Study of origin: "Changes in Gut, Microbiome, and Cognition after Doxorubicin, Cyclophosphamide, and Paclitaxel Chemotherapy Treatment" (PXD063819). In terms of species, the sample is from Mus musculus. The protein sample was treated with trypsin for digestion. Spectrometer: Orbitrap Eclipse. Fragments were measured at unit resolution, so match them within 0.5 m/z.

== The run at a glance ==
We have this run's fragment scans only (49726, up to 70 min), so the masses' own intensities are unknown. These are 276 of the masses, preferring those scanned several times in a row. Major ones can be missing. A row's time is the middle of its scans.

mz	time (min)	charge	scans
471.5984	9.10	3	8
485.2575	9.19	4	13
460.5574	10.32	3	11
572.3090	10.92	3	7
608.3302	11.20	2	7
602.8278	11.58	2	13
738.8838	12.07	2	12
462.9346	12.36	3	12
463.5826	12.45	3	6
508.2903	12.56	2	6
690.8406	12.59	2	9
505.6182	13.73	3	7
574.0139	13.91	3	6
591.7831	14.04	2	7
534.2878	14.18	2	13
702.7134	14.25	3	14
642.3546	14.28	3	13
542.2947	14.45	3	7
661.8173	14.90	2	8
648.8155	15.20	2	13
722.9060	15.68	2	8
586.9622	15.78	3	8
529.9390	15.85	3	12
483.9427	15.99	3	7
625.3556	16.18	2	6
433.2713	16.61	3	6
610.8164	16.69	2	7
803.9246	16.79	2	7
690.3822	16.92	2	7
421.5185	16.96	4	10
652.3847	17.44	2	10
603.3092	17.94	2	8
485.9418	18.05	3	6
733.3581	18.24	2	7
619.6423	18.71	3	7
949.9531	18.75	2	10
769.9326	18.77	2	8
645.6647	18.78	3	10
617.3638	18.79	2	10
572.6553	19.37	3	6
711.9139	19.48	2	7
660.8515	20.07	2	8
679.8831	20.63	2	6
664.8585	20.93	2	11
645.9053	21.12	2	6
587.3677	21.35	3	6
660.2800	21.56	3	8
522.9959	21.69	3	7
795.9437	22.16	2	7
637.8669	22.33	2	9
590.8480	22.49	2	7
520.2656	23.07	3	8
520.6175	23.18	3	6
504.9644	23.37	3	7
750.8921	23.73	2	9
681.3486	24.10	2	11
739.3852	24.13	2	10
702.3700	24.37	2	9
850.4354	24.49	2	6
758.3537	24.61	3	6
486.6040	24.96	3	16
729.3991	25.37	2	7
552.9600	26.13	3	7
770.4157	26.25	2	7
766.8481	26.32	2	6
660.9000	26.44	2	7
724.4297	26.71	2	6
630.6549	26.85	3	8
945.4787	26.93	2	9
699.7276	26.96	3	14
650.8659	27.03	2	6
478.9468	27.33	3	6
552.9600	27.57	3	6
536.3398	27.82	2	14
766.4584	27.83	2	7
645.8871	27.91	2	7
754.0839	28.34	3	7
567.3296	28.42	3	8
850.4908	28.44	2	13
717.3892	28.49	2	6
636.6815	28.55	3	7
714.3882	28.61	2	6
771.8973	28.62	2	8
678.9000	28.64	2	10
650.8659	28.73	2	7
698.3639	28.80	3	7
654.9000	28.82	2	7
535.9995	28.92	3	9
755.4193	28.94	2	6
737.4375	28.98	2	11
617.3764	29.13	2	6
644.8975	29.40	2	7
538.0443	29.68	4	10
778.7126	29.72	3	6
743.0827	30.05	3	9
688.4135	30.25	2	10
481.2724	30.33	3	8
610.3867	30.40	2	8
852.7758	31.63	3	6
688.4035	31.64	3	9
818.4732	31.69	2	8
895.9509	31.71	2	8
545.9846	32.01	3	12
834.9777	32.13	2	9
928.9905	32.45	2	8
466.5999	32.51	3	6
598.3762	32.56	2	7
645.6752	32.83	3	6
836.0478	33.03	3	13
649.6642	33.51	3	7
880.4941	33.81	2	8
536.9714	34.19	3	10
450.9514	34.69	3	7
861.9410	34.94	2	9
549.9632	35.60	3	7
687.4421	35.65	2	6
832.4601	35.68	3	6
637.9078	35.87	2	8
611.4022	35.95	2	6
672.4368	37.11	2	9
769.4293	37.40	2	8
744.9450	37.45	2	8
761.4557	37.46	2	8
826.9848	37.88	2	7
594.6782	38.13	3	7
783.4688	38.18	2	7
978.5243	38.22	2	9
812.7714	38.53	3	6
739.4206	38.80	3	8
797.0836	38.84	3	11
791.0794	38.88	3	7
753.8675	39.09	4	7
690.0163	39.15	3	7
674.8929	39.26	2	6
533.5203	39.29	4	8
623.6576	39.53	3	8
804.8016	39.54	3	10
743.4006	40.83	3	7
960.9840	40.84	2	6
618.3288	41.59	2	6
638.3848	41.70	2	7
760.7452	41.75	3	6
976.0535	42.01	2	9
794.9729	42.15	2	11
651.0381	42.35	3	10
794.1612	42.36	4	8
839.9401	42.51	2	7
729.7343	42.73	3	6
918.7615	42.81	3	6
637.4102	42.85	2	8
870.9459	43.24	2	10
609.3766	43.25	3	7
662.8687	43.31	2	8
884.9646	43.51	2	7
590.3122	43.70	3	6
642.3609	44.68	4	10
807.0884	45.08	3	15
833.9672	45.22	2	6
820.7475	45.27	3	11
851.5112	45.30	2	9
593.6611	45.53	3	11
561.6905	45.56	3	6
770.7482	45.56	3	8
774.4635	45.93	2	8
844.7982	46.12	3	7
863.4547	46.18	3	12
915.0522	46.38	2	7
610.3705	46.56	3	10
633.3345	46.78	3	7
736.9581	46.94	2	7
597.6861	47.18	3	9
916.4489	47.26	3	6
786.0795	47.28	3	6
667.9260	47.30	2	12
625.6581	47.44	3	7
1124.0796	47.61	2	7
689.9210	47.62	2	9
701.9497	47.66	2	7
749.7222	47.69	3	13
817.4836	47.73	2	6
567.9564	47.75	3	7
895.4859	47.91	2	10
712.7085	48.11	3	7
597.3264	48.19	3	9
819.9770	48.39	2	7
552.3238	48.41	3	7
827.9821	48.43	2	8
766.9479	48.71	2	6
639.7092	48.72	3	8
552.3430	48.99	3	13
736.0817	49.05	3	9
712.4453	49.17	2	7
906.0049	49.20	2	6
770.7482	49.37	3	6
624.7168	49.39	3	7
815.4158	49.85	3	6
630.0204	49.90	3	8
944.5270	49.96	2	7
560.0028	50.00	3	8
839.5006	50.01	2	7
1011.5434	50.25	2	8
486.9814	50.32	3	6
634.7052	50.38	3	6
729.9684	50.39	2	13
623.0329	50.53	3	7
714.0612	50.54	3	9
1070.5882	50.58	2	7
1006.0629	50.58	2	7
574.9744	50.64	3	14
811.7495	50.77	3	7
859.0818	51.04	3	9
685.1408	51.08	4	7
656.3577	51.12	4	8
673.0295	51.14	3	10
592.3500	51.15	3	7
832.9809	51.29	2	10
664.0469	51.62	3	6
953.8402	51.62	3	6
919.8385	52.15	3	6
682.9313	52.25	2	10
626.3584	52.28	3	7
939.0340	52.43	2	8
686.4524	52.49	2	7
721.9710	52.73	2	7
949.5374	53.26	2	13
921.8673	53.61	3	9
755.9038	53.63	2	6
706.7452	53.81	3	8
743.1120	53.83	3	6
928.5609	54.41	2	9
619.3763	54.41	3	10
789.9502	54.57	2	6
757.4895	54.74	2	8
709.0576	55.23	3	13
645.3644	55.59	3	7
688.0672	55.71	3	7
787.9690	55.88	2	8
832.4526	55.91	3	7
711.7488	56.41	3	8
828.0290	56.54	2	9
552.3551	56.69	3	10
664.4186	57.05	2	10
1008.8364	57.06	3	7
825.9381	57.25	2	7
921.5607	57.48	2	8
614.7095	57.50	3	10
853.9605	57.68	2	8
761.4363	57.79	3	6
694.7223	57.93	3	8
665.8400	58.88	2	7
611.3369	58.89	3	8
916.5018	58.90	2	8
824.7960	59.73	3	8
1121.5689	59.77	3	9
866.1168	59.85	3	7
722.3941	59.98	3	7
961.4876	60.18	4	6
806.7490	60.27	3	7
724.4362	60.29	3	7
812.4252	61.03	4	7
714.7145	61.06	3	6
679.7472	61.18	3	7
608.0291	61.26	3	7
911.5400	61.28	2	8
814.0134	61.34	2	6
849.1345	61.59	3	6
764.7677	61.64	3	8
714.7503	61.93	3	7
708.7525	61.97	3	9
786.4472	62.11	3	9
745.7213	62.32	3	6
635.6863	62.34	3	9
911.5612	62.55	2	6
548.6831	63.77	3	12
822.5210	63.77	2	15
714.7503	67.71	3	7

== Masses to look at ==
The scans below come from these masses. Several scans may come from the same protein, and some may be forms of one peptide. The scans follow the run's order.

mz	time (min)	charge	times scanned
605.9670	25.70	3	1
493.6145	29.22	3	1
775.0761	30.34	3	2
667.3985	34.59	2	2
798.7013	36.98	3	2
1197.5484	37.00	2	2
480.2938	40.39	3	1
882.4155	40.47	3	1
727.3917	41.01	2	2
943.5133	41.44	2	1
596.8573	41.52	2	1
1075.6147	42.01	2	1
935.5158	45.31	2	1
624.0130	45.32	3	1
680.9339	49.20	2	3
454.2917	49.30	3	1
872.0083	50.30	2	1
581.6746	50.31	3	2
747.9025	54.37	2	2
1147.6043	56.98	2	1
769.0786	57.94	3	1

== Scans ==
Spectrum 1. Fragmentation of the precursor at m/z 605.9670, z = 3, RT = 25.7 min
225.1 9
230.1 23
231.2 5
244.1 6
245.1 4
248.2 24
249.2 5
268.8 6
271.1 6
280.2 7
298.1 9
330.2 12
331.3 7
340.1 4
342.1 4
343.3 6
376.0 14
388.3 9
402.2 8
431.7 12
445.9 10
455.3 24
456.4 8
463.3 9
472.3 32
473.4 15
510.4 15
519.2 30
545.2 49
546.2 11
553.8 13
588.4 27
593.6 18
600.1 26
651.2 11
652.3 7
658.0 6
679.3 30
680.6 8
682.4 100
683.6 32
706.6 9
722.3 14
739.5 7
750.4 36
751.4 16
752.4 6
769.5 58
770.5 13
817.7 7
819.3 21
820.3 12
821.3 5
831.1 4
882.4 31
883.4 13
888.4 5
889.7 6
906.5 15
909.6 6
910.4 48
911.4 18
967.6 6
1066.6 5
Ranking:
- (tmt)-TGMC(cam)AC(cam)HSPLPSIR (99%)
What each peak is:
| m/z | ion |
|---|---|
| 271.1 | y2-NH3 |
| 388.3 | b2 |
| 455.3 | y4-NH3 |
| 456.4 | y4-NH3 iso1 |
| 472.3 | y4 |
| 519.2 | b3 |
| 600.1 | prec-H2O+++ |
| 679.3 | b4 |
| 682.4 | y6 |
| 683.6 | y6 iso1 |
| 722.3 | a5 |
| 750.4 | b5 |
| 751.4 | b5 iso1 |
| 769.5 | y7 |
| 770.5 | y7 iso1 |
| 882.4 | a6 |
| 906.5 | y8 |
| 910.4 | b6 |
| 911.4 | b6 iso1 |
| 1066.6 | y9 |

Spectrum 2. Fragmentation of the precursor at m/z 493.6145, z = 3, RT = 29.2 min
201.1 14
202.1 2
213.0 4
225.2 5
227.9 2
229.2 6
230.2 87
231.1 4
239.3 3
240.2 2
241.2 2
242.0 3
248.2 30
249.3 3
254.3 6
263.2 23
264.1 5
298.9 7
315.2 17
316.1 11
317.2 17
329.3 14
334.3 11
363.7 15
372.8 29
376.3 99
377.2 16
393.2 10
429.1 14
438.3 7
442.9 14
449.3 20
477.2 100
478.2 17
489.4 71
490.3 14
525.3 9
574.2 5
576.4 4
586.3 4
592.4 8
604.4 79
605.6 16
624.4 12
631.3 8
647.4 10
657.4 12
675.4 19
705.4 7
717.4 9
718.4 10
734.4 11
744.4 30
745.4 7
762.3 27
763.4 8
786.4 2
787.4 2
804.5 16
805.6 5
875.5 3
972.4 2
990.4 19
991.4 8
Ranking:
- (tmt)-SC(cam)PTSLDIK(tmt) (99%)
What each peak is:
| m/z | ion |
|---|---|
| 317.2 | b1 |
| 329.3 | b4-H2O++ |
| 372.8 | b5-H2O++ |
| 376.3 | y1 |
| 377.2 | y1 iso1 |
| 438.3 | b6++ |
| 449.3 | a2 |
| 477.2 | b2 |
| 478.2 | b2 iso1 |
| 489.4 | y2 |
| 490.3 | y2 iso1 |
| 574.2 | b3 |
| 586.3 | y3-H2O |
| 604.4 | y3 |
| 605.6 | y3 iso1 |
| 657.4 | b4-H2O |
| 675.4 | b4 |
| 717.4 | y4 |
| 744.4 | b5-H2O |
| 745.4 | b5-H2O iso1 |
| 762.3 | b5 |
| 763.4 | b5 iso1 |
| 804.5 | y5 |
| 805.6 | y5 iso1 |
| 875.5 | b6 |
| 990.4 | b7 |
| 991.4 | b7 iso1 |

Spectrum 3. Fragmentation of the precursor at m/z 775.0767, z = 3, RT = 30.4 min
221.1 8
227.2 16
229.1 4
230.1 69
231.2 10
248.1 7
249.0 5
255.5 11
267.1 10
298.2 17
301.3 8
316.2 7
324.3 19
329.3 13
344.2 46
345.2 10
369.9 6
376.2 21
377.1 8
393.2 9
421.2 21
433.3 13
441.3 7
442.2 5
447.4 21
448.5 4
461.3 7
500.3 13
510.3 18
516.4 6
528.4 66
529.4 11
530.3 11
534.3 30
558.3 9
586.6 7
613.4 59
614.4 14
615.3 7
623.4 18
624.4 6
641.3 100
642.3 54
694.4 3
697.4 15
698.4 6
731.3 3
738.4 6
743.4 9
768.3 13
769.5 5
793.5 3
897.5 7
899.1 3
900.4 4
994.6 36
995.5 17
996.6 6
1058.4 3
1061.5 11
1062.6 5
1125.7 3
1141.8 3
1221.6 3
Ranking:
- (tmt)-NPSLPPPEHMPEAYSAK(tmt) (99%)
What each peak is:
| m/z | ion |
|---|---|
| 316.2 | a1 |
| 344.2 | b1 |
| 376.2 | y1 |
| 441.3 | b2 |
| 447.4 | y2 |
| 448.5 | y2 iso1 |
| 500.3 | a3 |
| 510.3 | b3-H2O |
| 516.4 | y3-H2O |
| 528.4 | b3 |
| 529.4 | b3 iso1 |
| 534.3 | y3 |
| 613.4 | a4 |
| 641.3 | b4 |
| 642.3 | b4 iso1 |
| 697.4 | y4 |
| 698.4 | y4 iso1 |
| 738.4 | b5 |
| 768.3 | y5 |
| 769.5 | y5 iso1 |
| 793.5 | y12++ |
| 897.5 | y6 |
| 994.6 | y7 |
| 995.5 | y7 iso1 |
| 1061.5 | b8 |
| 1062.6 | b8 iso1 |
| 1125.7 | y8 |

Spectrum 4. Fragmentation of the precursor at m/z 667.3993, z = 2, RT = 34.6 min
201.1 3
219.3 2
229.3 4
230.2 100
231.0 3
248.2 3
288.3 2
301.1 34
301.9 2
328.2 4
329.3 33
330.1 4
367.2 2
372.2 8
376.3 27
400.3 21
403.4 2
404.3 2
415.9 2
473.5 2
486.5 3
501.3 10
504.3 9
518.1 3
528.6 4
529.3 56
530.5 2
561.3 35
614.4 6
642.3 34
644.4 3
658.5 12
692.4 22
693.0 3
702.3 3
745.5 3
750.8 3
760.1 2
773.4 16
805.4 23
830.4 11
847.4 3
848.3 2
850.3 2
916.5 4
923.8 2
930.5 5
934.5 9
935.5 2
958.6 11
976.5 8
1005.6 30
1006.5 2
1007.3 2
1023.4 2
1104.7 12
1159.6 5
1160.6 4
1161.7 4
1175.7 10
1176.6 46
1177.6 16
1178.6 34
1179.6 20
Ranking:
- (tmt)-VAELMGQK(tmt) (99%)
What each peak is:
| m/z | ion |
|---|---|
| 301.1 | a1 |
| 329.3 | b1 |
| 372.2 | a2 |
| 376.3 | y1 |
| 400.3 | b2 |
| 501.3 | a3 |
| 504.3 | y2 |
| 529.3 | b3 |
| 530.5 | b3 iso1 |
| 561.3 | y3 |
| 614.4 | a4 |
| 642.3 | b4 |
| 658.5 | prec-H2O++ |
| 692.4 | y4 |
| 745.5 | a5 |
| 773.4 | b5 |
| 805.4 | y5 |
| 830.4 | b6 |
| 916.5 | y6-H2O |
| 930.5 | a7 |
| 934.5 | y6 |
| 935.5 | y6 iso1 |
| 958.6 | b7 |
| 1005.6 | y7 |
| 1006.5 | y7 iso1 |

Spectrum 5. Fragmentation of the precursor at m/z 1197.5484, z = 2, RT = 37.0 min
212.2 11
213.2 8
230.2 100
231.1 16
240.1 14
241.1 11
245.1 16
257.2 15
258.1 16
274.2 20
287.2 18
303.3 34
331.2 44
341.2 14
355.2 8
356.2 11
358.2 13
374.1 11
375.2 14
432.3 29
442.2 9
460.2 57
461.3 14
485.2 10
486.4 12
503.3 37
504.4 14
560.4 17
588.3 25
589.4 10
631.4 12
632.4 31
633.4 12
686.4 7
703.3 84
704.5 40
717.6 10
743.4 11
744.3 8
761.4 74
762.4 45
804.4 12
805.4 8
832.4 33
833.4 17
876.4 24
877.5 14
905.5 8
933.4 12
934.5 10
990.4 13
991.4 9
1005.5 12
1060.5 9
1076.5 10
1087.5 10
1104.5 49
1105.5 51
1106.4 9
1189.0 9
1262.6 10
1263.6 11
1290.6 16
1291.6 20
Ranking:
- (tmt)-TEQDETGNWVEDEEQTVR (99%)
What each peak is:
| m/z | ion |
|---|---|
| 257.2 | y2-NH3 |
| 274.2 | y2 |
| 303.3 | a1 |
| 331.2 | b1 |
| 358.2 | y3-NH3 |
| 375.2 | y3 |
| 432.3 | a2 |
| 442.2 | b2-H2O |
| 460.2 | b2 |
| 461.3 | b2 iso1 |
| 503.3 | y4 |
| 504.4 | y4 iso1 |
| 560.4 | a3 |
| 588.3 | b3 |
| 589.4 | b3 iso1 |
| 632.4 | y5 |
| 633.4 | y5 iso1 |
| 686.4 | b4-NH3 |
| 703.3 | b4 |
| 704.5 | b4 iso1 |
| 743.4 | y6-H2O |
| 761.4 | y6 |
| 762.4 | y6 iso1 |
| 804.4 | a5 |
| 832.4 | b5 |
| 833.4 | b5 iso1 |
| 876.4 | y7 |
| 877.5 | y7 iso1 |
| 905.5 | a6 |
| 933.4 | b6 |
| 990.4 | b7 |
| 991.4 | b7 iso1 |
| 1005.5 | y8 |
| 1076.5 | a8 |
| 1087.5 | b8-NH3 or y9-NH3 |
| 1104.5 | y9 or b8 |
| 1262.6 | a9 |
| 1290.6 | y10 or b9 |

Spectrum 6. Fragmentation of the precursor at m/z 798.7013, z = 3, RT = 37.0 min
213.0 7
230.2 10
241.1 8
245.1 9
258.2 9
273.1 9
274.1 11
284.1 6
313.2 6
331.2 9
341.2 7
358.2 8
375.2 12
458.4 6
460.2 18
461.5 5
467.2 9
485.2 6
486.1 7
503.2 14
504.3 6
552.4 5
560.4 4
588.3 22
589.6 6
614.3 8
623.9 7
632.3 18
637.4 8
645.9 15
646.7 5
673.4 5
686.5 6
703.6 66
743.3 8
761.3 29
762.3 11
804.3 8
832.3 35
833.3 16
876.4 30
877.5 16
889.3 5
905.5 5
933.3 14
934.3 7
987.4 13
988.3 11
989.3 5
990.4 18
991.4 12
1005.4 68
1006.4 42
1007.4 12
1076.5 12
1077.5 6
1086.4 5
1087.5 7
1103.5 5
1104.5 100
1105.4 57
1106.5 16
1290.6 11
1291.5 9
Same neutral mass as scan 5, in a different charge state and at about the same time. Shared peaks include scan 5's b7, y2, y3, y4, y5, y6, y7 and y8.
Ranking:
- (tmt)-TEQDETGNWVEDEEQTVR (99%)
What each peak is:
| m/z | ion |
|---|---|
| 274.1 | y2 |
| 331.2 | b1 |
| 358.2 | y3-NH3 |
| 375.2 | y3 |
| 460.2 | b2 |
| 467.2 | b6++ |
| 485.2 | y4-H2O |
| 503.2 | y4 |
| 504.3 | y4 iso1 |
| 560.4 | a3 |
| 588.3 | b3 |
| 614.3 | y5-H2O |
| 632.3 | y5 |
| 645.9 | y10++ or b9++ |
| 743.3 | y6-H2O |
| 761.3 | y6 |
| 762.3 | y6 iso1 |
| 832.3 | b5 |
| 833.3 | b5 iso1 |
| 876.4 | y7 |
| 877.5 | y7 iso1 |
| 933.3 | b6 |
| 934.3 | b6 iso1 |
| 987.4 | y8-H2O |
| 990.4 | b7 |
| 991.4 | b7 iso1 |
| 1005.4 | y8 |
| 1006.4 | y8 iso1 |
| 1076.5 | a8 |
| 1104.5 | y9 or b8 |
| 1290.6 | y10 or b9 |

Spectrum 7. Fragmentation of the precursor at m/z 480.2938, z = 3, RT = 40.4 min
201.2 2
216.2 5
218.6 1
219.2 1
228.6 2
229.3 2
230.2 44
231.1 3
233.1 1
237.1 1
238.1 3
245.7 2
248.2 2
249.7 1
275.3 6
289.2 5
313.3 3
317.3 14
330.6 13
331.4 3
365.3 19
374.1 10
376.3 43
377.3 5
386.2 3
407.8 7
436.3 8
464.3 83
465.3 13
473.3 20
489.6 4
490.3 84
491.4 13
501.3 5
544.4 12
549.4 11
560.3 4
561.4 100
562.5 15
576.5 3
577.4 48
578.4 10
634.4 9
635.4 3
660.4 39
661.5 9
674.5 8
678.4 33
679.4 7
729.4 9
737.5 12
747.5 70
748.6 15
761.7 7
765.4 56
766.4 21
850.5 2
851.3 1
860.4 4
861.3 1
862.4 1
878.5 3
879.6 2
Ranking:
- (tmt)-SFITSIANK(tmt) (99%)
What each peak is:
| m/z | ion |
|---|---|
| 289.2 | a1 |
| 317.3 | b1 |
| 330.6 | b4-H2O++ |
| 376.3 | y1 |
| 377.3 | y1 iso1 |
| 436.3 | a2 |
| 464.3 | b2 |
| 465.3 | b2 iso1 |
| 473.3 | y2-NH3 |
| 490.3 | y2 |
| 491.4 | y2 iso1 |
| 544.4 | y3-NH3 |
| 549.4 | a3 |
| 561.4 | y3 |
| 562.5 | y3 iso1 |
| 577.4 | b3 |
| 578.4 | b3 iso1 |
| 660.4 | b4-H2O |
| 661.5 | b4-H2O iso1 |
| 674.5 | y4 |
| 678.4 | b4 |
| 679.4 | b4 iso1 |
| 747.5 | b5-H2O |
| 748.6 | b5-H2O iso1 |
| 765.4 | b5 |
| 766.4 | b5 iso1 |
| 878.5 | b6 |
| 879.6 | b6 iso1 |

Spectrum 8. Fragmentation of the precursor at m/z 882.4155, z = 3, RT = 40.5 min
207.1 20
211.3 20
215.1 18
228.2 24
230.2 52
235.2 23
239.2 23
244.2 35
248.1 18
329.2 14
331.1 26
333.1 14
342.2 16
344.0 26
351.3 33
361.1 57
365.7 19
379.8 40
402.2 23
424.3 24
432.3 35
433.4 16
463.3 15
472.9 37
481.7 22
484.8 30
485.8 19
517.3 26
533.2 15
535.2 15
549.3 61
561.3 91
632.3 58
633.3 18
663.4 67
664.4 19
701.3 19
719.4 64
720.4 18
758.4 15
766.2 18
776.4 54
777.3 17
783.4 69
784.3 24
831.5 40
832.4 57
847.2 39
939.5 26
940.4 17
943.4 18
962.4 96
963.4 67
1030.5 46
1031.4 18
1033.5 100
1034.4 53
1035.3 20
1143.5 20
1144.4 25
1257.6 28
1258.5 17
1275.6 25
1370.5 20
Ranking:
- (tmt)-MAEASGADALELNLSC(cam)PHGMGER (99%)
What each peak is:
| m/z | ion |
|---|---|
| 361.1 | y3 |
| 424.3 | b7++ |
| 432.3 | b2 |
| 533.2 | a3 |
| 549.3 | y5 |
| 561.3 | b3 |
| 632.3 | b4 |
| 633.3 | b4 iso1 |
| 701.3 | b5-H2O |
| 719.4 | b5 |
| 720.4 | b5 iso1 |
| 758.4 | b6-H2O |
| 776.4 | b6 |
| 777.3 | b6 iso1 |
| 783.4 | y7 |
| 784.3 | y7 iso1 |
| 943.4 | y8 |
| 962.4 | b8 |
| 963.4 | b8 iso1 |
| 1030.5 | y9 |
| 1031.4 | y9 iso1 |
| 1033.5 | b9 |
| 1034.4 | b9 iso1 |
| 1143.5 | y10 |
| 1257.6 | y11 |
| 1258.5 | y11 iso1 |
| 1275.6 | b11 |

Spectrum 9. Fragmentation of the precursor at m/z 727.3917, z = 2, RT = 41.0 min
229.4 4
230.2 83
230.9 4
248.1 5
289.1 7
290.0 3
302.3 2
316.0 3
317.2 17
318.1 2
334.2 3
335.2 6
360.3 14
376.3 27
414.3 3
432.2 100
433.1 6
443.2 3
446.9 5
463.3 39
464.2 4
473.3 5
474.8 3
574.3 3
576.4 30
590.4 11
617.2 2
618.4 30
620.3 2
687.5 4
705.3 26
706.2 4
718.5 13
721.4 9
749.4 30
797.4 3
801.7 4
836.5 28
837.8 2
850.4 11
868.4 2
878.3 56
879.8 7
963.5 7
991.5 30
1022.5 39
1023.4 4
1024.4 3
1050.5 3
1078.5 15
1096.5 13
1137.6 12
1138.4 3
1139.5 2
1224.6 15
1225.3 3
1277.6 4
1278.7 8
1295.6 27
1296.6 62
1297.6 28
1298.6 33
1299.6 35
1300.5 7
Ranking:
- (tmt)-SDWMELSK(tmt) (99%)
What each peak is:
| m/z | ion |
|---|---|
| 289.1 | a1 |
| 317.2 | b1 |
| 376.3 | y1 |
| 414.3 | b2-H2O |
| 432.2 | b2 |
| 433.1 | b2 iso1 |
| 463.3 | y2 |
| 464.2 | y2 iso1 |
| 576.4 | y3 |
| 590.4 | a3 |
| 618.4 | b3 |
| 687.5 | y4-H2O |
| 705.3 | y4 |
| 706.2 | y4 iso1 |
| 718.5 | prec-H2O++ |
| 721.4 | a4 |
| 749.4 | b4 |
| 836.5 | y5 |
| 850.4 | a5 |
| 878.3 | b5 |
| 963.5 | a6 |
| 991.5 | b6 |
| 1022.5 | y6 |
| 1023.4 | y6 iso1 |
| 1050.5 | a7 |
| 1078.5 | b7 |
| 1137.6 | y7 |
| 1138.4 | y7 iso1 |

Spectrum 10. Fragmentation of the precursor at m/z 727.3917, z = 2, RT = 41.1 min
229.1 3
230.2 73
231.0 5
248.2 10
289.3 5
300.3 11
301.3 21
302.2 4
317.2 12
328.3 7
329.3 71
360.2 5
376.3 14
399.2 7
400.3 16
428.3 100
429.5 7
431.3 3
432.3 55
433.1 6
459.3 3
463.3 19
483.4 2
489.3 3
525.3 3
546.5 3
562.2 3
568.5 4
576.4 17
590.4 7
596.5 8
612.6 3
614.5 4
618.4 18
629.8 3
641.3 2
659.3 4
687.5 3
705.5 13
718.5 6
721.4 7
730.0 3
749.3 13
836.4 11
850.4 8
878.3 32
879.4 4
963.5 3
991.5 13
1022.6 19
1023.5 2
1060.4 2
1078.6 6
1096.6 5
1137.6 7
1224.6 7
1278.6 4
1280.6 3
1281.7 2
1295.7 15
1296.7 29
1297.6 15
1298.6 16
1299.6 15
The same precursor as scan 9 and at about the same time. Recurring here: scan 9's b7, y1, y2, y3, y4, y5, y6 and y7.
Ranking:
- (tmt)-SDWMELSK(tmt) (99%)
What each peak is:
| m/z | ion |
|---|---|
| 289.3 | a1 |
| 317.2 | b1 |
| 376.3 | y1 |
| 432.3 | b2 |
| 433.1 | b2 iso1 |
| 463.3 | y2 |
| 576.4 | y3 |
| 590.4 | a3 |
| 618.4 | b3 |
| 687.5 | y4-H2O |
| 705.5 | y4 |
| 718.5 | prec-H2O++ |
| 721.4 | a4 |
| 749.3 | b4 |
| 836.4 | y5 |
| 850.4 | a5 |
| 878.3 | b5 |
| 879.4 | b5 iso1 |
| 963.5 | a6 |
| 991.5 | b6 |
| 1022.6 | y6 |
| 1023.5 | y6 iso1 |
| 1060.4 | b7-H2O |
| 1078.6 | b7 |
| 1137.6 | y7 |

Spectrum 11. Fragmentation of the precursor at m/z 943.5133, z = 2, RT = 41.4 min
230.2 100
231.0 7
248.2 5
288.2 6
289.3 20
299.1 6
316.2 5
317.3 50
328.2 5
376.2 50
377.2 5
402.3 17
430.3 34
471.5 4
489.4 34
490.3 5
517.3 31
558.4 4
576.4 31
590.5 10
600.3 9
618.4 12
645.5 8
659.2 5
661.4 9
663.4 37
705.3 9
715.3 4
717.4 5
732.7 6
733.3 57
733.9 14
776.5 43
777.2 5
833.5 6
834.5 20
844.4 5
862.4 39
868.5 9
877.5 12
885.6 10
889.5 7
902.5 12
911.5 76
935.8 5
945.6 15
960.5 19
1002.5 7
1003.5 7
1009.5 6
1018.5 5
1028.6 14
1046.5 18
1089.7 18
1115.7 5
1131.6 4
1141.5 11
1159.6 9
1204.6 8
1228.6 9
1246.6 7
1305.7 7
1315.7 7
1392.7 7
Ranking:
- (tmt)-SLSTDEM(ox)TLSSLK(tmt) (99%)
What each peak is:
| m/z | ion |
|---|---|
| 289.3 | a1 |
| 317.3 | b1 |
| 376.2 | y1 |
| 377.2 | y1 iso1 |
| 402.3 | a2 |
| 430.3 | b2 |
| 471.5 | y2-H2O |
| 489.4 | y2 or a3 |
| 517.3 | b3 |
| 558.4 | y3-H2O |
| 576.4 | y3 |
| 600.3 | b4-H2O |
| 618.4 | b4 |
| 645.5 | y4-H2O |
| 663.4 | y4 |
| 705.3 | a5 |
| 715.3 | b5-H2O |
| 733.3 | b5 |
| 776.5 | y5 |
| 844.4 | b6-H2O |
| 862.4 | b6 |
| 877.5 | y6 |
| 1009.5 | b7 |

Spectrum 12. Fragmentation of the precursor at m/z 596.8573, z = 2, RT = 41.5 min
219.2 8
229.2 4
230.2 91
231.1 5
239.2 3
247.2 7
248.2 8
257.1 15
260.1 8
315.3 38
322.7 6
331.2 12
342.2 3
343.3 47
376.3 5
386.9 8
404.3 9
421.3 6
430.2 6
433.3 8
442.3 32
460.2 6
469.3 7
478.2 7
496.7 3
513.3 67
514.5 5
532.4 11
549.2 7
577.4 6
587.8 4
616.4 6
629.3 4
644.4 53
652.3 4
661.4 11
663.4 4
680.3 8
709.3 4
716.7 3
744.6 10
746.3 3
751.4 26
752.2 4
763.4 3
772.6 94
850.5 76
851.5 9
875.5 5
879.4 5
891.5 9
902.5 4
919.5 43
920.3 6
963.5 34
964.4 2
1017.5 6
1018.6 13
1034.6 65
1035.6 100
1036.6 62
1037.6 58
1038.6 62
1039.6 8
Ranking:
- (tmt)-IVAMQFVR (99%)
What each peak is:
| m/z | ion |
|---|---|
| 257.1 | y2-NH3 |
| 315.3 | a1 |
| 343.3 | b1 |
| 376.3 | y6++ |
| 404.3 | y3-NH3 |
| 421.3 | y3 |
| 442.3 | b2 |
| 513.3 | b3 |
| 514.5 | b3 iso1 |
| 587.8 | prec-H2O++ |
| 616.4 | a4 |
| 644.4 | b4 |
| 663.4 | y5-NH3 |
| 680.3 | y5 |
| 751.4 | y6 |
| 752.2 | y6 iso1 |
| 772.6 | b5 |
| 850.5 | y7 |
| 851.5 | y7 iso1 |
| 891.5 | a6 |
| 902.5 | b6-NH3 |
| 919.5 | b6 |
| 920.3 | b6 iso1 |
| 1018.6 | b7 |

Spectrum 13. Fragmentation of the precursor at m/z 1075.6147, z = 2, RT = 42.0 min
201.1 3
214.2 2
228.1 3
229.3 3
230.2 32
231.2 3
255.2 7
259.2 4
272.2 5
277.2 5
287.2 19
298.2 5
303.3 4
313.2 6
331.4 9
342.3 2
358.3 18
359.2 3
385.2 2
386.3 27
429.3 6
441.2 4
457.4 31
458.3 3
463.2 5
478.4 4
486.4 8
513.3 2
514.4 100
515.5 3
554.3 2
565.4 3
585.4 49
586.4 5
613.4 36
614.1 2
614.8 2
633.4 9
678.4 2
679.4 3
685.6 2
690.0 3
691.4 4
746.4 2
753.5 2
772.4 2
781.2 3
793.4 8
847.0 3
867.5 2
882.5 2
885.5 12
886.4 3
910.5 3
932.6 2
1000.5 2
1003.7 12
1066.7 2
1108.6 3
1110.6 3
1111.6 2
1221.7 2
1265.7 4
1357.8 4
Ranking:
- (tmt)-TFSLDK(tmt)DIVTNVSPR (99%)
What each peak is:
| m/z | ion |
|---|---|
| 255.2 | y2-NH3 |
| 272.2 | y2 |
| 303.3 | a1 |
| 331.4 | b1 |
| 359.2 | y3 |
| 441.2 | y4-NH3 |
| 478.4 | b2 |
| 554.3 | y5-H2O |
| 565.4 | b3 |
| 633.4 | b7++ |
| 678.4 | b4 |
| 679.4 | y10++ |
| 793.4 | b5 |
| 867.5 | y8-H2O |
| 885.5 | y8 |
| 886.4 | y8 iso1 |
| 910.5 | y14++ |
| 1265.7 | b7 |
| 1357.8 | y10 |

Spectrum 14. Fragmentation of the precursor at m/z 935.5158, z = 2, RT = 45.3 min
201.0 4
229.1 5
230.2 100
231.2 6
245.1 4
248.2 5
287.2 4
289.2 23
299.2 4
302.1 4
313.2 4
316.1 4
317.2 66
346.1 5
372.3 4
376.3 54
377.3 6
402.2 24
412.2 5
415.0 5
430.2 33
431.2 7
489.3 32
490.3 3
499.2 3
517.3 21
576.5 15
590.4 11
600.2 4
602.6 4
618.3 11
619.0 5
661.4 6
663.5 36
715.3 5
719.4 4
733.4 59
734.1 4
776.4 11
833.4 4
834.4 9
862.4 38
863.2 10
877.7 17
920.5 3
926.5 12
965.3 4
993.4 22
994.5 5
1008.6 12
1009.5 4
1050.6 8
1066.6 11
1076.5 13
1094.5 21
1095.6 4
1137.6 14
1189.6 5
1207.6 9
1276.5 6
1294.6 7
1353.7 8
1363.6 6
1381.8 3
Compared with scan 11, the neutral mass is about 15.99 Da lighter. The peaks in common include that scan's b4, b5, b6, y1, y3, y4, y5 and y6. Shifted by that mass: that scan's b7 to 993.4.
Ranking:
- (tmt)-SLSTDEMTLSSLK(tmt) (99%)
What each peak is:
| m/z | ion |
|---|---|
| 289.2 | a1 |
| 317.2 | b1 |
| 376.3 | y1 |
| 377.3 | y1 iso1 |
| 402.2 | a2 |
| 412.2 | b2-H2O |
| 430.2 | b2 |
| 431.2 | b2 iso1 |
| 489.3 | a3 or y2 |
| 499.2 | b3-H2O |
| 517.3 | b3 |
| 576.5 | y3 |
| 590.4 | a4 |
| 618.3 | b4 |
| 663.5 | y4 |
| 715.3 | b5-H2O |
| 733.4 | b5 |
| 776.4 | y5 |
| 834.4 | a6 |
| 862.4 | b6 |
| 877.7 | y6 |
| 926.5 | prec-H2O++ |
| 993.4 | b7 |
| 994.5 | b7 iso1 |
| 1008.6 | y7 |
| 1009.5 | y7 iso1 |
| 1066.6 | a8 |
| 1076.5 | b8-H2O |
| 1094.5 | b8 |
| 1095.6 | b8 iso1 |
| 1137.6 | y8 |
| 1189.6 | b9-H2O |
| 1207.6 | b9 |
| 1294.6 | b10 |
| 1363.6 | b11-H2O |
| 1381.8 | b11 |

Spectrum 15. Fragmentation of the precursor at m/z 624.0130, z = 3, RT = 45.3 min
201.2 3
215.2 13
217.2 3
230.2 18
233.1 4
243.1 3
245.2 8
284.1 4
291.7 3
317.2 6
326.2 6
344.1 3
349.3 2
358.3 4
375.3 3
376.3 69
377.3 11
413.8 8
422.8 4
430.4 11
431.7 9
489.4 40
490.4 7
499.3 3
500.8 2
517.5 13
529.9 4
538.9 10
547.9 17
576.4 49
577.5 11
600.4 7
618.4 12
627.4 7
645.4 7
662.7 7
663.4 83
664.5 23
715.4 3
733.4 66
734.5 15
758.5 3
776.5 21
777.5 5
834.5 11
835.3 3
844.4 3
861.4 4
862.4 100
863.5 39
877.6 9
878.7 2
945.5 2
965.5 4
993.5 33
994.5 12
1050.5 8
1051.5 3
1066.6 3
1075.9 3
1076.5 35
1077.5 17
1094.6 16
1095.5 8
The same neutral mass as scan 14, in a different charge state and at about the same time. The peaks in common include that scan's b6, b7, b8, y1, y3, y4, y5 and y6.
Ranking:
- (tmt)-SLSTDEMTLSSLK(tmt) (99%)
What each peak is:
| m/z | ion |
|---|---|
| 245.2 | y2++ |
| 317.2 | b1 |
| 358.3 | y1-H2O |
| 376.3 | y1 |
| 377.3 | y1 iso1 |
| 422.8 | b6-H2O++ |
| 430.4 | b2 |
| 431.7 | b6++ |
| 489.4 | y2 |
| 490.4 | y2 iso1 |
| 499.3 | b3-H2O |
| 517.5 | b3 |
| 538.9 | b8-H2O++ |
| 547.9 | b8++ |
| 576.4 | y3 |
| 577.5 | y3 iso1 |
| 600.4 | b4-H2O |
| 618.4 | b4 |
| 645.4 | y4-H2O |
| 663.4 | y4 |
| 664.5 | y4 iso1 |
| 715.4 | b5-H2O |
| 733.4 | b5 |
| 734.5 | b5 iso1 |
| 758.5 | y5-H2O |
| 776.5 | y5 |
| 844.4 | b6-H2O |
| 862.4 | b6 |
| 863.5 | b6 iso1 |
| 877.6 | y6 |
| 878.7 | y6 iso1 |
| 993.5 | b7 |
| 994.5 | b7 iso1 |
| 1076.5 | b8-H2O |
| 1077.5 | b8-H2O iso1 |
| 1094.6 | b8 |
| 1095.5 | b8 iso1 |

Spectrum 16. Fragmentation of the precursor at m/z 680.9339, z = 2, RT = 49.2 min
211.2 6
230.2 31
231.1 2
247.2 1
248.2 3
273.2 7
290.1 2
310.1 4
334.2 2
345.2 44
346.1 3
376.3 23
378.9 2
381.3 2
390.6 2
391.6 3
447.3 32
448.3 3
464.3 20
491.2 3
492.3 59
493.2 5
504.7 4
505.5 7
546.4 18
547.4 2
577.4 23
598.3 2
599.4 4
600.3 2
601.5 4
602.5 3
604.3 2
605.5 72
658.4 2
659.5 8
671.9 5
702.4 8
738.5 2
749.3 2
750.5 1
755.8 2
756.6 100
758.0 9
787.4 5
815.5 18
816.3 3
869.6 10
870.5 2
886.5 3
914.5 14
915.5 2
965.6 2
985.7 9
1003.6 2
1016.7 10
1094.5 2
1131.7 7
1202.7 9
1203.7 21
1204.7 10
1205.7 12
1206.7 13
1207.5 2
Ranking:
- (tmt)-DFLPLVAK(tmt) (99%)
What each peak is:
| m/z | ion |
|---|---|
| 345.2 | b1 |
| 376.3 | y1 |
| 378.9 | y5++ |
| 447.3 | y2 |
| 448.3 | y2 iso1 |
| 464.3 | a2 |
| 492.3 | b2 |
| 493.2 | b2 iso1 |
| 546.4 | y3 |
| 547.4 | y3 iso1 |
| 577.4 | a3 |
| 605.5 | b3 |
| 659.5 | y4 |
| 671.9 | prec-H2O++ |
| 702.4 | b4 |
| 756.6 | y5 |
| 787.4 | a5 |
| 815.5 | b5 |
| 816.3 | b5 iso1 |
| 869.6 | y6 |
| 870.5 | y6 iso1 |
| 886.5 | a6 |
| 914.5 | b6 |
| 915.5 | b6 iso1 |
| 985.7 | b7 |
| 1016.7 | y7 |

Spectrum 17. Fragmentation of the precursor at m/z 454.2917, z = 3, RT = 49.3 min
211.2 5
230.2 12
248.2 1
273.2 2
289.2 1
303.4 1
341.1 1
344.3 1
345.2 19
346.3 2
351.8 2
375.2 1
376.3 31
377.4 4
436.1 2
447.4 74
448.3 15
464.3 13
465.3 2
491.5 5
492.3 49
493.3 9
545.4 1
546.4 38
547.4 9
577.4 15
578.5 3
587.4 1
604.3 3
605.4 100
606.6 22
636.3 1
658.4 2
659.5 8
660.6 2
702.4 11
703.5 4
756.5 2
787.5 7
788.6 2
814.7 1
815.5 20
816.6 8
The same neutral mass as scan 16, at another charge and at about the same time. Recurring here: that scan's b3, b4, b5, y1, y2, y3, y4 and y5.
Ranking:
- (tmt)-DFLPLVAK(tmt) (99%)
What each peak is:
| m/z | ion |
|---|---|
| 345.2 | b1 |
| 351.8 | b4++ |
| 376.3 | y1 |
| 377.4 | y1 iso1 |
| 447.4 | y2 |
| 448.3 | y2 iso1 |
| 464.3 | a2 |
| 492.3 | b2 |
| 546.4 | y3 |
| 547.4 | y3 iso1 |
| 577.4 | a3 |
| 605.4 | b3 |
| 606.6 | b3 iso1 |
| 659.5 | y4 |
| 660.6 | y4 iso1 |
| 702.4 | b4 |
| 703.5 | b4 iso1 |
| 756.5 | y5 |
| 815.5 | b5 |
| 816.6 | b5 iso1 |

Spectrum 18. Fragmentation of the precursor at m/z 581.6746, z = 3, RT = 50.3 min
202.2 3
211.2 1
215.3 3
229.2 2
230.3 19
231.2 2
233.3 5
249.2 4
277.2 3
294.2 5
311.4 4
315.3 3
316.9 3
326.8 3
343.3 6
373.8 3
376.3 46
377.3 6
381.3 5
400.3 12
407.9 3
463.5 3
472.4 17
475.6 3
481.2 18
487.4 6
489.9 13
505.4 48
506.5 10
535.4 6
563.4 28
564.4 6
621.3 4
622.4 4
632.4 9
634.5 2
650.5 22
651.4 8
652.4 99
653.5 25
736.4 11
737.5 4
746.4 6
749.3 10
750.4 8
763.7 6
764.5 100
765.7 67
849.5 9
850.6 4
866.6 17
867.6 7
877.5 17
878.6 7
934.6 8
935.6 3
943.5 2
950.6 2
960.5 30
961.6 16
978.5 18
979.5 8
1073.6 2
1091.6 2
Ranking:
- (tmt)-LGYSNITIFEK(tmt) (99%)
What each peak is:
| m/z | ion |
|---|---|
| 315.3 | a1 |
| 326.8 | y3++ |
| 343.3 | b1 |
| 373.8 | b5-H2O++ |
| 376.3 | y1 |
| 377.3 | y1 iso1 |
| 400.3 | b2 |
| 487.4 | y2-H2O |
| 489.9 | b7++ |
| 505.4 | y2 |
| 506.5 | y2 iso1 |
| 535.4 | a3 |
| 563.4 | b3 |
| 564.4 | b3 iso1 |
| 622.4 | a4 |
| 632.4 | b4-H2O |
| 634.5 | y3-H2O |
| 650.5 | b4 |
| 651.4 | b4 iso1 |
| 652.4 | y3 |
| 653.5 | y3 iso1 |
| 746.4 | b5-H2O |
| 764.5 | b5 |
| 849.5 | y5-NH3 or a6 |
| 866.6 | y5 |
| 867.6 | y5 iso1 |
| 877.5 | b6 |
| 878.6 | b6 iso1 |
| 960.5 | b7-H2O |
| 961.6 | b7-H2O iso1 |
| 978.5 | b7 |
| 979.5 | b7 iso1 |
| 1073.6 | b8-H2O |
| 1091.6 | b8 |

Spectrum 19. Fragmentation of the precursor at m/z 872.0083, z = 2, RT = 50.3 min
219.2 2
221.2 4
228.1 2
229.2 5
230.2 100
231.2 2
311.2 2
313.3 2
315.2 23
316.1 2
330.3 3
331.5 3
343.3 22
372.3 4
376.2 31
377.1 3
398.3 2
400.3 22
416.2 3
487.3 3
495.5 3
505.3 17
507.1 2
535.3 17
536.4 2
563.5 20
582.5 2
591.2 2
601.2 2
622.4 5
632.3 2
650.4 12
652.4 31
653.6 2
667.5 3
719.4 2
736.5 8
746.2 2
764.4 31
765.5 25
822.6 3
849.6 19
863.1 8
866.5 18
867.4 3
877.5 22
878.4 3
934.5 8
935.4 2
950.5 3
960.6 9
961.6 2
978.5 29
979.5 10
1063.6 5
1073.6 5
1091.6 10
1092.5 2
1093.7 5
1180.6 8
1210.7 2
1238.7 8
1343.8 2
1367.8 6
Same neutral mass as scan 18, at another charge and at about the same time. The peaks in common include scan 18's b5, b6, b7, b8, y1, y2, y3 and y5.
Ranking:
- (tmt)-LGYSNITIFEK(tmt) (99%)
What each peak is:
| m/z | ion |
|---|---|
| 315.2 | a1 |
| 343.3 | b1 |
| 372.3 | a2 |
| 376.2 | y1 |
| 377.1 | y1 iso1 |
| 400.3 | b2 |
| 487.3 | y2-H2O |
| 505.3 | y2 |
| 535.3 | a3 |
| 563.5 | b3 |
| 622.4 | a4 |
| 632.3 | b4-H2O |
| 650.4 | b4 |
| 652.4 | y3 |
| 653.6 | y3 iso1 |
| 736.5 | a5 |
| 764.4 | b5 |
| 765.5 | y4 |
| 863.1 | prec-H2O++ |
| 866.5 | y5 |
| 867.4 | y5 iso1 |
| 877.5 | b6 |
| 878.4 | b6 iso1 |
| 950.5 | a7 |
| 960.6 | b7-H2O |
| 978.5 | b7 |
| 1063.6 | a8 |
| 1073.6 | b8-H2O |
| 1091.6 | b8 |
| 1092.5 | b8 iso1 |
| 1093.7 | y7 |
| 1180.6 | y8 |
| 1210.7 | a9 |
| 1238.7 | b9 |
| 1343.8 | y9 |
| 1367.8 | b10 |

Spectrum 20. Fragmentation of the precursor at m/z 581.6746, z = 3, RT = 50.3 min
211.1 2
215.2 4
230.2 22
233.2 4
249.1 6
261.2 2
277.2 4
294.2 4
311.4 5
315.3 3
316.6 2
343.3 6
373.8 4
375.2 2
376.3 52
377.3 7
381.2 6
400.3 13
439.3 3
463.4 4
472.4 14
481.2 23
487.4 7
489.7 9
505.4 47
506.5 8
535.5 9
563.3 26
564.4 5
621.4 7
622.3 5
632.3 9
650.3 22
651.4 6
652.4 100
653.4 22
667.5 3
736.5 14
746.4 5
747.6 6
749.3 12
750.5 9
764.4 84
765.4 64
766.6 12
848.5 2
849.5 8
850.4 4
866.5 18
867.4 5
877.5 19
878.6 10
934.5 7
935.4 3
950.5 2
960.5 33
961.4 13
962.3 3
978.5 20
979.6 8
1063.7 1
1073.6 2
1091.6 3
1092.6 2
The same precursor as scan 18 and at about the same time. Recurring here: that scan's b6, b7, b7++, b8, y1, y2, y3 and y5.
Ranking:
- (tmt)-LGYSNITIFEK(tmt) (99%)
What each peak is:
| m/z | ion |
|---|---|
| 315.3 | a1 |
| 343.3 | b1 |
| 373.8 | b5-H2O++ |
| 376.3 | y1 |
| 377.3 | y1 iso1 |
| 400.3 | b2 |
| 439.3 | b6++ |
| 487.4 | y2-H2O |
| 489.7 | b7++ |
| 505.4 | y2 |
| 506.5 | y2 iso1 |
| 563.3 | b3 |
| 564.4 | b3 iso1 |
| 632.3 | b4-H2O |
| 650.3 | b4 |
| 651.4 | b4 iso1 |
| 652.4 | y3 |
| 653.4 | y3 iso1 |
| 746.4 | b5-H2O |
| 764.4 | b5 |
| 849.5 | y5-NH3 or a6 |
| 866.5 | y5 |
| 867.4 | y5 iso1 |
| 877.5 | b6 |
| 878.6 | b6 iso1 |
| 960.5 | b7-H2O |
| 961.4 | b7-H2O iso1 |
| 978.5 | b7 |
| 1073.6 | b8-H2O |
| 1091.6 | b8 |
| 1092.6 | b8 iso1 |

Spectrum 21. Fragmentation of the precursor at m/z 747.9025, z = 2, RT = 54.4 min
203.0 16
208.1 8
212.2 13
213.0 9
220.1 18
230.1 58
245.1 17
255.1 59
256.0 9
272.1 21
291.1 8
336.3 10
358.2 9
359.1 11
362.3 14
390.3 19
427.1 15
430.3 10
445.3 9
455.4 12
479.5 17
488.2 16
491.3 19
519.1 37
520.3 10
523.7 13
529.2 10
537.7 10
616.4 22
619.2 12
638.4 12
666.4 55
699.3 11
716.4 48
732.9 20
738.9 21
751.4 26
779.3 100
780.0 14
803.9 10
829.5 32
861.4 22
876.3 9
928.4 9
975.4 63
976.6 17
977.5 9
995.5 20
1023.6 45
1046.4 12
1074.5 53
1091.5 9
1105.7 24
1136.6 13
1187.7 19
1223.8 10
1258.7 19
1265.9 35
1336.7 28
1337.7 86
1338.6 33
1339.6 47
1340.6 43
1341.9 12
Ranking:
- (tmt)-C(cam)EFLPFLSPR (99%)
What each peak is:
| m/z | ion |
|---|---|
| 255.1 | y2-NH3 |
| 272.1 | y2 |
| 359.1 | y3 or y6++ |
| 362.3 | a1 |
| 390.3 | b1 |
| 491.3 | a2 |
| 519.1 | b2 |
| 520.3 | b2 iso1 |
| 638.4 | a3 |
| 666.4 | b3 |
| 716.4 | y6 |
| 738.9 | prec-H2O++ |
| 751.4 | a4 |
| 779.3 | b4 |
| 829.5 | y7 |
| 976.6 | y8 |
| 977.5 | y8 iso1 |
| 995.5 | a6 |
| 1023.6 | b6 |
| 1105.7 | y9 |
| 1136.6 | b7 |

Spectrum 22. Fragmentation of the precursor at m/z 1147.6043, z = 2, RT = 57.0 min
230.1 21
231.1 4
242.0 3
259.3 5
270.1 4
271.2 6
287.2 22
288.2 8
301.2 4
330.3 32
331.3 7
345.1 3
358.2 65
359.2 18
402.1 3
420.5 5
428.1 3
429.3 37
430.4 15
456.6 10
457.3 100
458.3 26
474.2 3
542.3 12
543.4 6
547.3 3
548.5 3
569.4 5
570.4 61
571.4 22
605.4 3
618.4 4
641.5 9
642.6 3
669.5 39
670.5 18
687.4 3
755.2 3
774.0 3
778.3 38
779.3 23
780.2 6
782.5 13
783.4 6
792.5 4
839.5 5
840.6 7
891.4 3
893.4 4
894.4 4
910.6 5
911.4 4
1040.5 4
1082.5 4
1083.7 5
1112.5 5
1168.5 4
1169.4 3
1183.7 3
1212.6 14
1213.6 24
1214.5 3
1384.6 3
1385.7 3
Ranking:
- (tmt)-GAVIVLGAGDTAFDC(cam)ATSALR (99%)
What each peak is:
| m/z | ion |
|---|---|
| 259.3 | a1 |
| 271.2 | y2-NH3 |
| 287.2 | b1 |
| 288.2 | y2 |
| 330.3 | a2 |
| 358.2 | b2 |
| 359.2 | y3 |
| 429.3 | a3 |
| 457.3 | b3 |
| 458.3 | b3 iso1 |
| 542.3 | a4 |
| 570.4 | b4 |
| 571.4 | b4 iso1 |
| 618.4 | y6 |
| 641.5 | a5 |
| 669.5 | b5 |
| 670.5 | b5 iso1 |
| 778.3 | y7 |
| 779.3 | y7 iso1 |
| 782.5 | b6 |
| 783.4 | b6 iso1 |
| 839.5 | b7 |
| 893.4 | y8 |
| 910.6 | b8 |
| 1040.5 | y9 |
| 1082.5 | b10 |
| 1183.7 | b11 |
| 1212.6 | y11 |
| 1384.6 | y13 |
| 1385.7 | y13 iso1 |

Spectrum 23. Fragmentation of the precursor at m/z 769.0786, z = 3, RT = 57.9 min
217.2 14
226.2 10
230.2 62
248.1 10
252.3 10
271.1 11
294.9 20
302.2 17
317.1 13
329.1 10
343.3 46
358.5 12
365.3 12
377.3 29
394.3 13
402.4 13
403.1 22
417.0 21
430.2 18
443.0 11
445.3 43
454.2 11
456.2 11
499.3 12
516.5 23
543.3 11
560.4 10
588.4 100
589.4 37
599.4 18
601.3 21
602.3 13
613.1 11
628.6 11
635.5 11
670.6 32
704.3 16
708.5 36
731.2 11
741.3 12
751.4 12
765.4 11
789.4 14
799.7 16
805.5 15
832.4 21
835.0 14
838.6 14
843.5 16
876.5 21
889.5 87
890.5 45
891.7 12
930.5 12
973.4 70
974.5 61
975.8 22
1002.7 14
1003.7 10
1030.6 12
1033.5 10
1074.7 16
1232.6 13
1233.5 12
Ranking:
- (tmt)-FPNPFGLASATPATSTPMIR (99%)
What each peak is:
| m/z | ion |
|---|---|
| 271.1 | y2-NH3 |
| 343.3 | b4++ |
| 377.3 | b1 |
| 499.3 | y4-NH3 |
| 516.5 | y4 |
| 560.4 | a3 |
| 588.4 | b3 |
| 589.4 | b3 iso1 |
| 599.4 | y5-H2O |
| 704.3 | y6 |
| 805.5 | y7 |
| 832.4 | b5 |
| 876.5 | y8 |
| 889.5 | b6 |
| 890.5 | b6 iso1 |
| 973.4 | y9 |
| 1002.7 | b7 |
| 1003.7 | b7 iso1 |
| 1074.7 | y10 |
| 1232.6 | y12 |
| 1233.5 | y12 iso1 |

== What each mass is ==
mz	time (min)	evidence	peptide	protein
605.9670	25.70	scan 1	(tmt)-TGMC(cam)AC(cam)HSPLPSIR	Dpyd
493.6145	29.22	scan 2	(tmt)-SC(cam)PTSLDIK(tmt)	Dpyd
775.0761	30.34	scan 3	(tmt)-NPSLPPPEHMPEAYSAK(tmt)	Dpyd
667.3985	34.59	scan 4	(tmt)-VAELMGQK(tmt)	Dpyd
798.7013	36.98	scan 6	(tmt)-TEQDETGNWVEDEEQTVR	Dpyd
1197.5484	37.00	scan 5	(tmt)-TEQDETGNWVEDEEQTVR	Dpyd
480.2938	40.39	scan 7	(tmt)-SFITSIANK(tmt)	Dpyd
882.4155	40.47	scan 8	(tmt)-MAEASGADALELNLSC(cam)PHGMGER	Dpyd
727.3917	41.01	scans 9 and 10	(tmt)-SDWMELSK(tmt)	Dpyd
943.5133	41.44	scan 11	(tmt)-SLSTDEM(ox)TLSSLK(tmt)	Dpyd
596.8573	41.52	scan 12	(tmt)-IVAMQFVR	Dpyd
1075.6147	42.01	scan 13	(tmt)-TFSLDK(tmt)DIVTNVSPR	Dpyd
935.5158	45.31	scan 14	(tmt)-SLSTDEMTLSSLK(tmt)	Dpyd
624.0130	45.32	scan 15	(tmt)-SLSTDEMTLSSLK(tmt)	Dpyd
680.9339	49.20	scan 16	(tmt)-DFLPLVAK(tmt)	Dpyd
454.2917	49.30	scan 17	(tmt)-DFLPLVAK(tmt)	Dpyd
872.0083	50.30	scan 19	(tmt)-LGYSNITIFEK(tmt)	Dpyd
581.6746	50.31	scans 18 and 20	(tmt)-LGYSNITIFEK(tmt)	Dpyd
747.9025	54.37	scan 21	(tmt)-C(cam)EFLPFLSPR	Dpyd
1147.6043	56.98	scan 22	(tmt)-GAVIVLGAGDTAFDC(cam)ATSALR	Dpyd
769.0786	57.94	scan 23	(tmt)-FPNPFGLASATPATSTPMIR	Dpyd

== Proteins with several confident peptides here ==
- Scans 1, 2, 3, 4, 5, 6, 7, 8, 9, 10, 11, 12, 13, 14, 15, 16, 17, 18, 19, 20, 21, 22 and 23: 16 peptides of Dihydropyrimidine dehydrogenase [NADP(+)] (Dpyd, Q8CHR6). These scans cover residues 90-107, 173-189, 209-219, 260-272, 308-315, 319-353, 385-394, 403-428, 542-561, 575-589, 648-678 and 868-875 of its 1025 residues.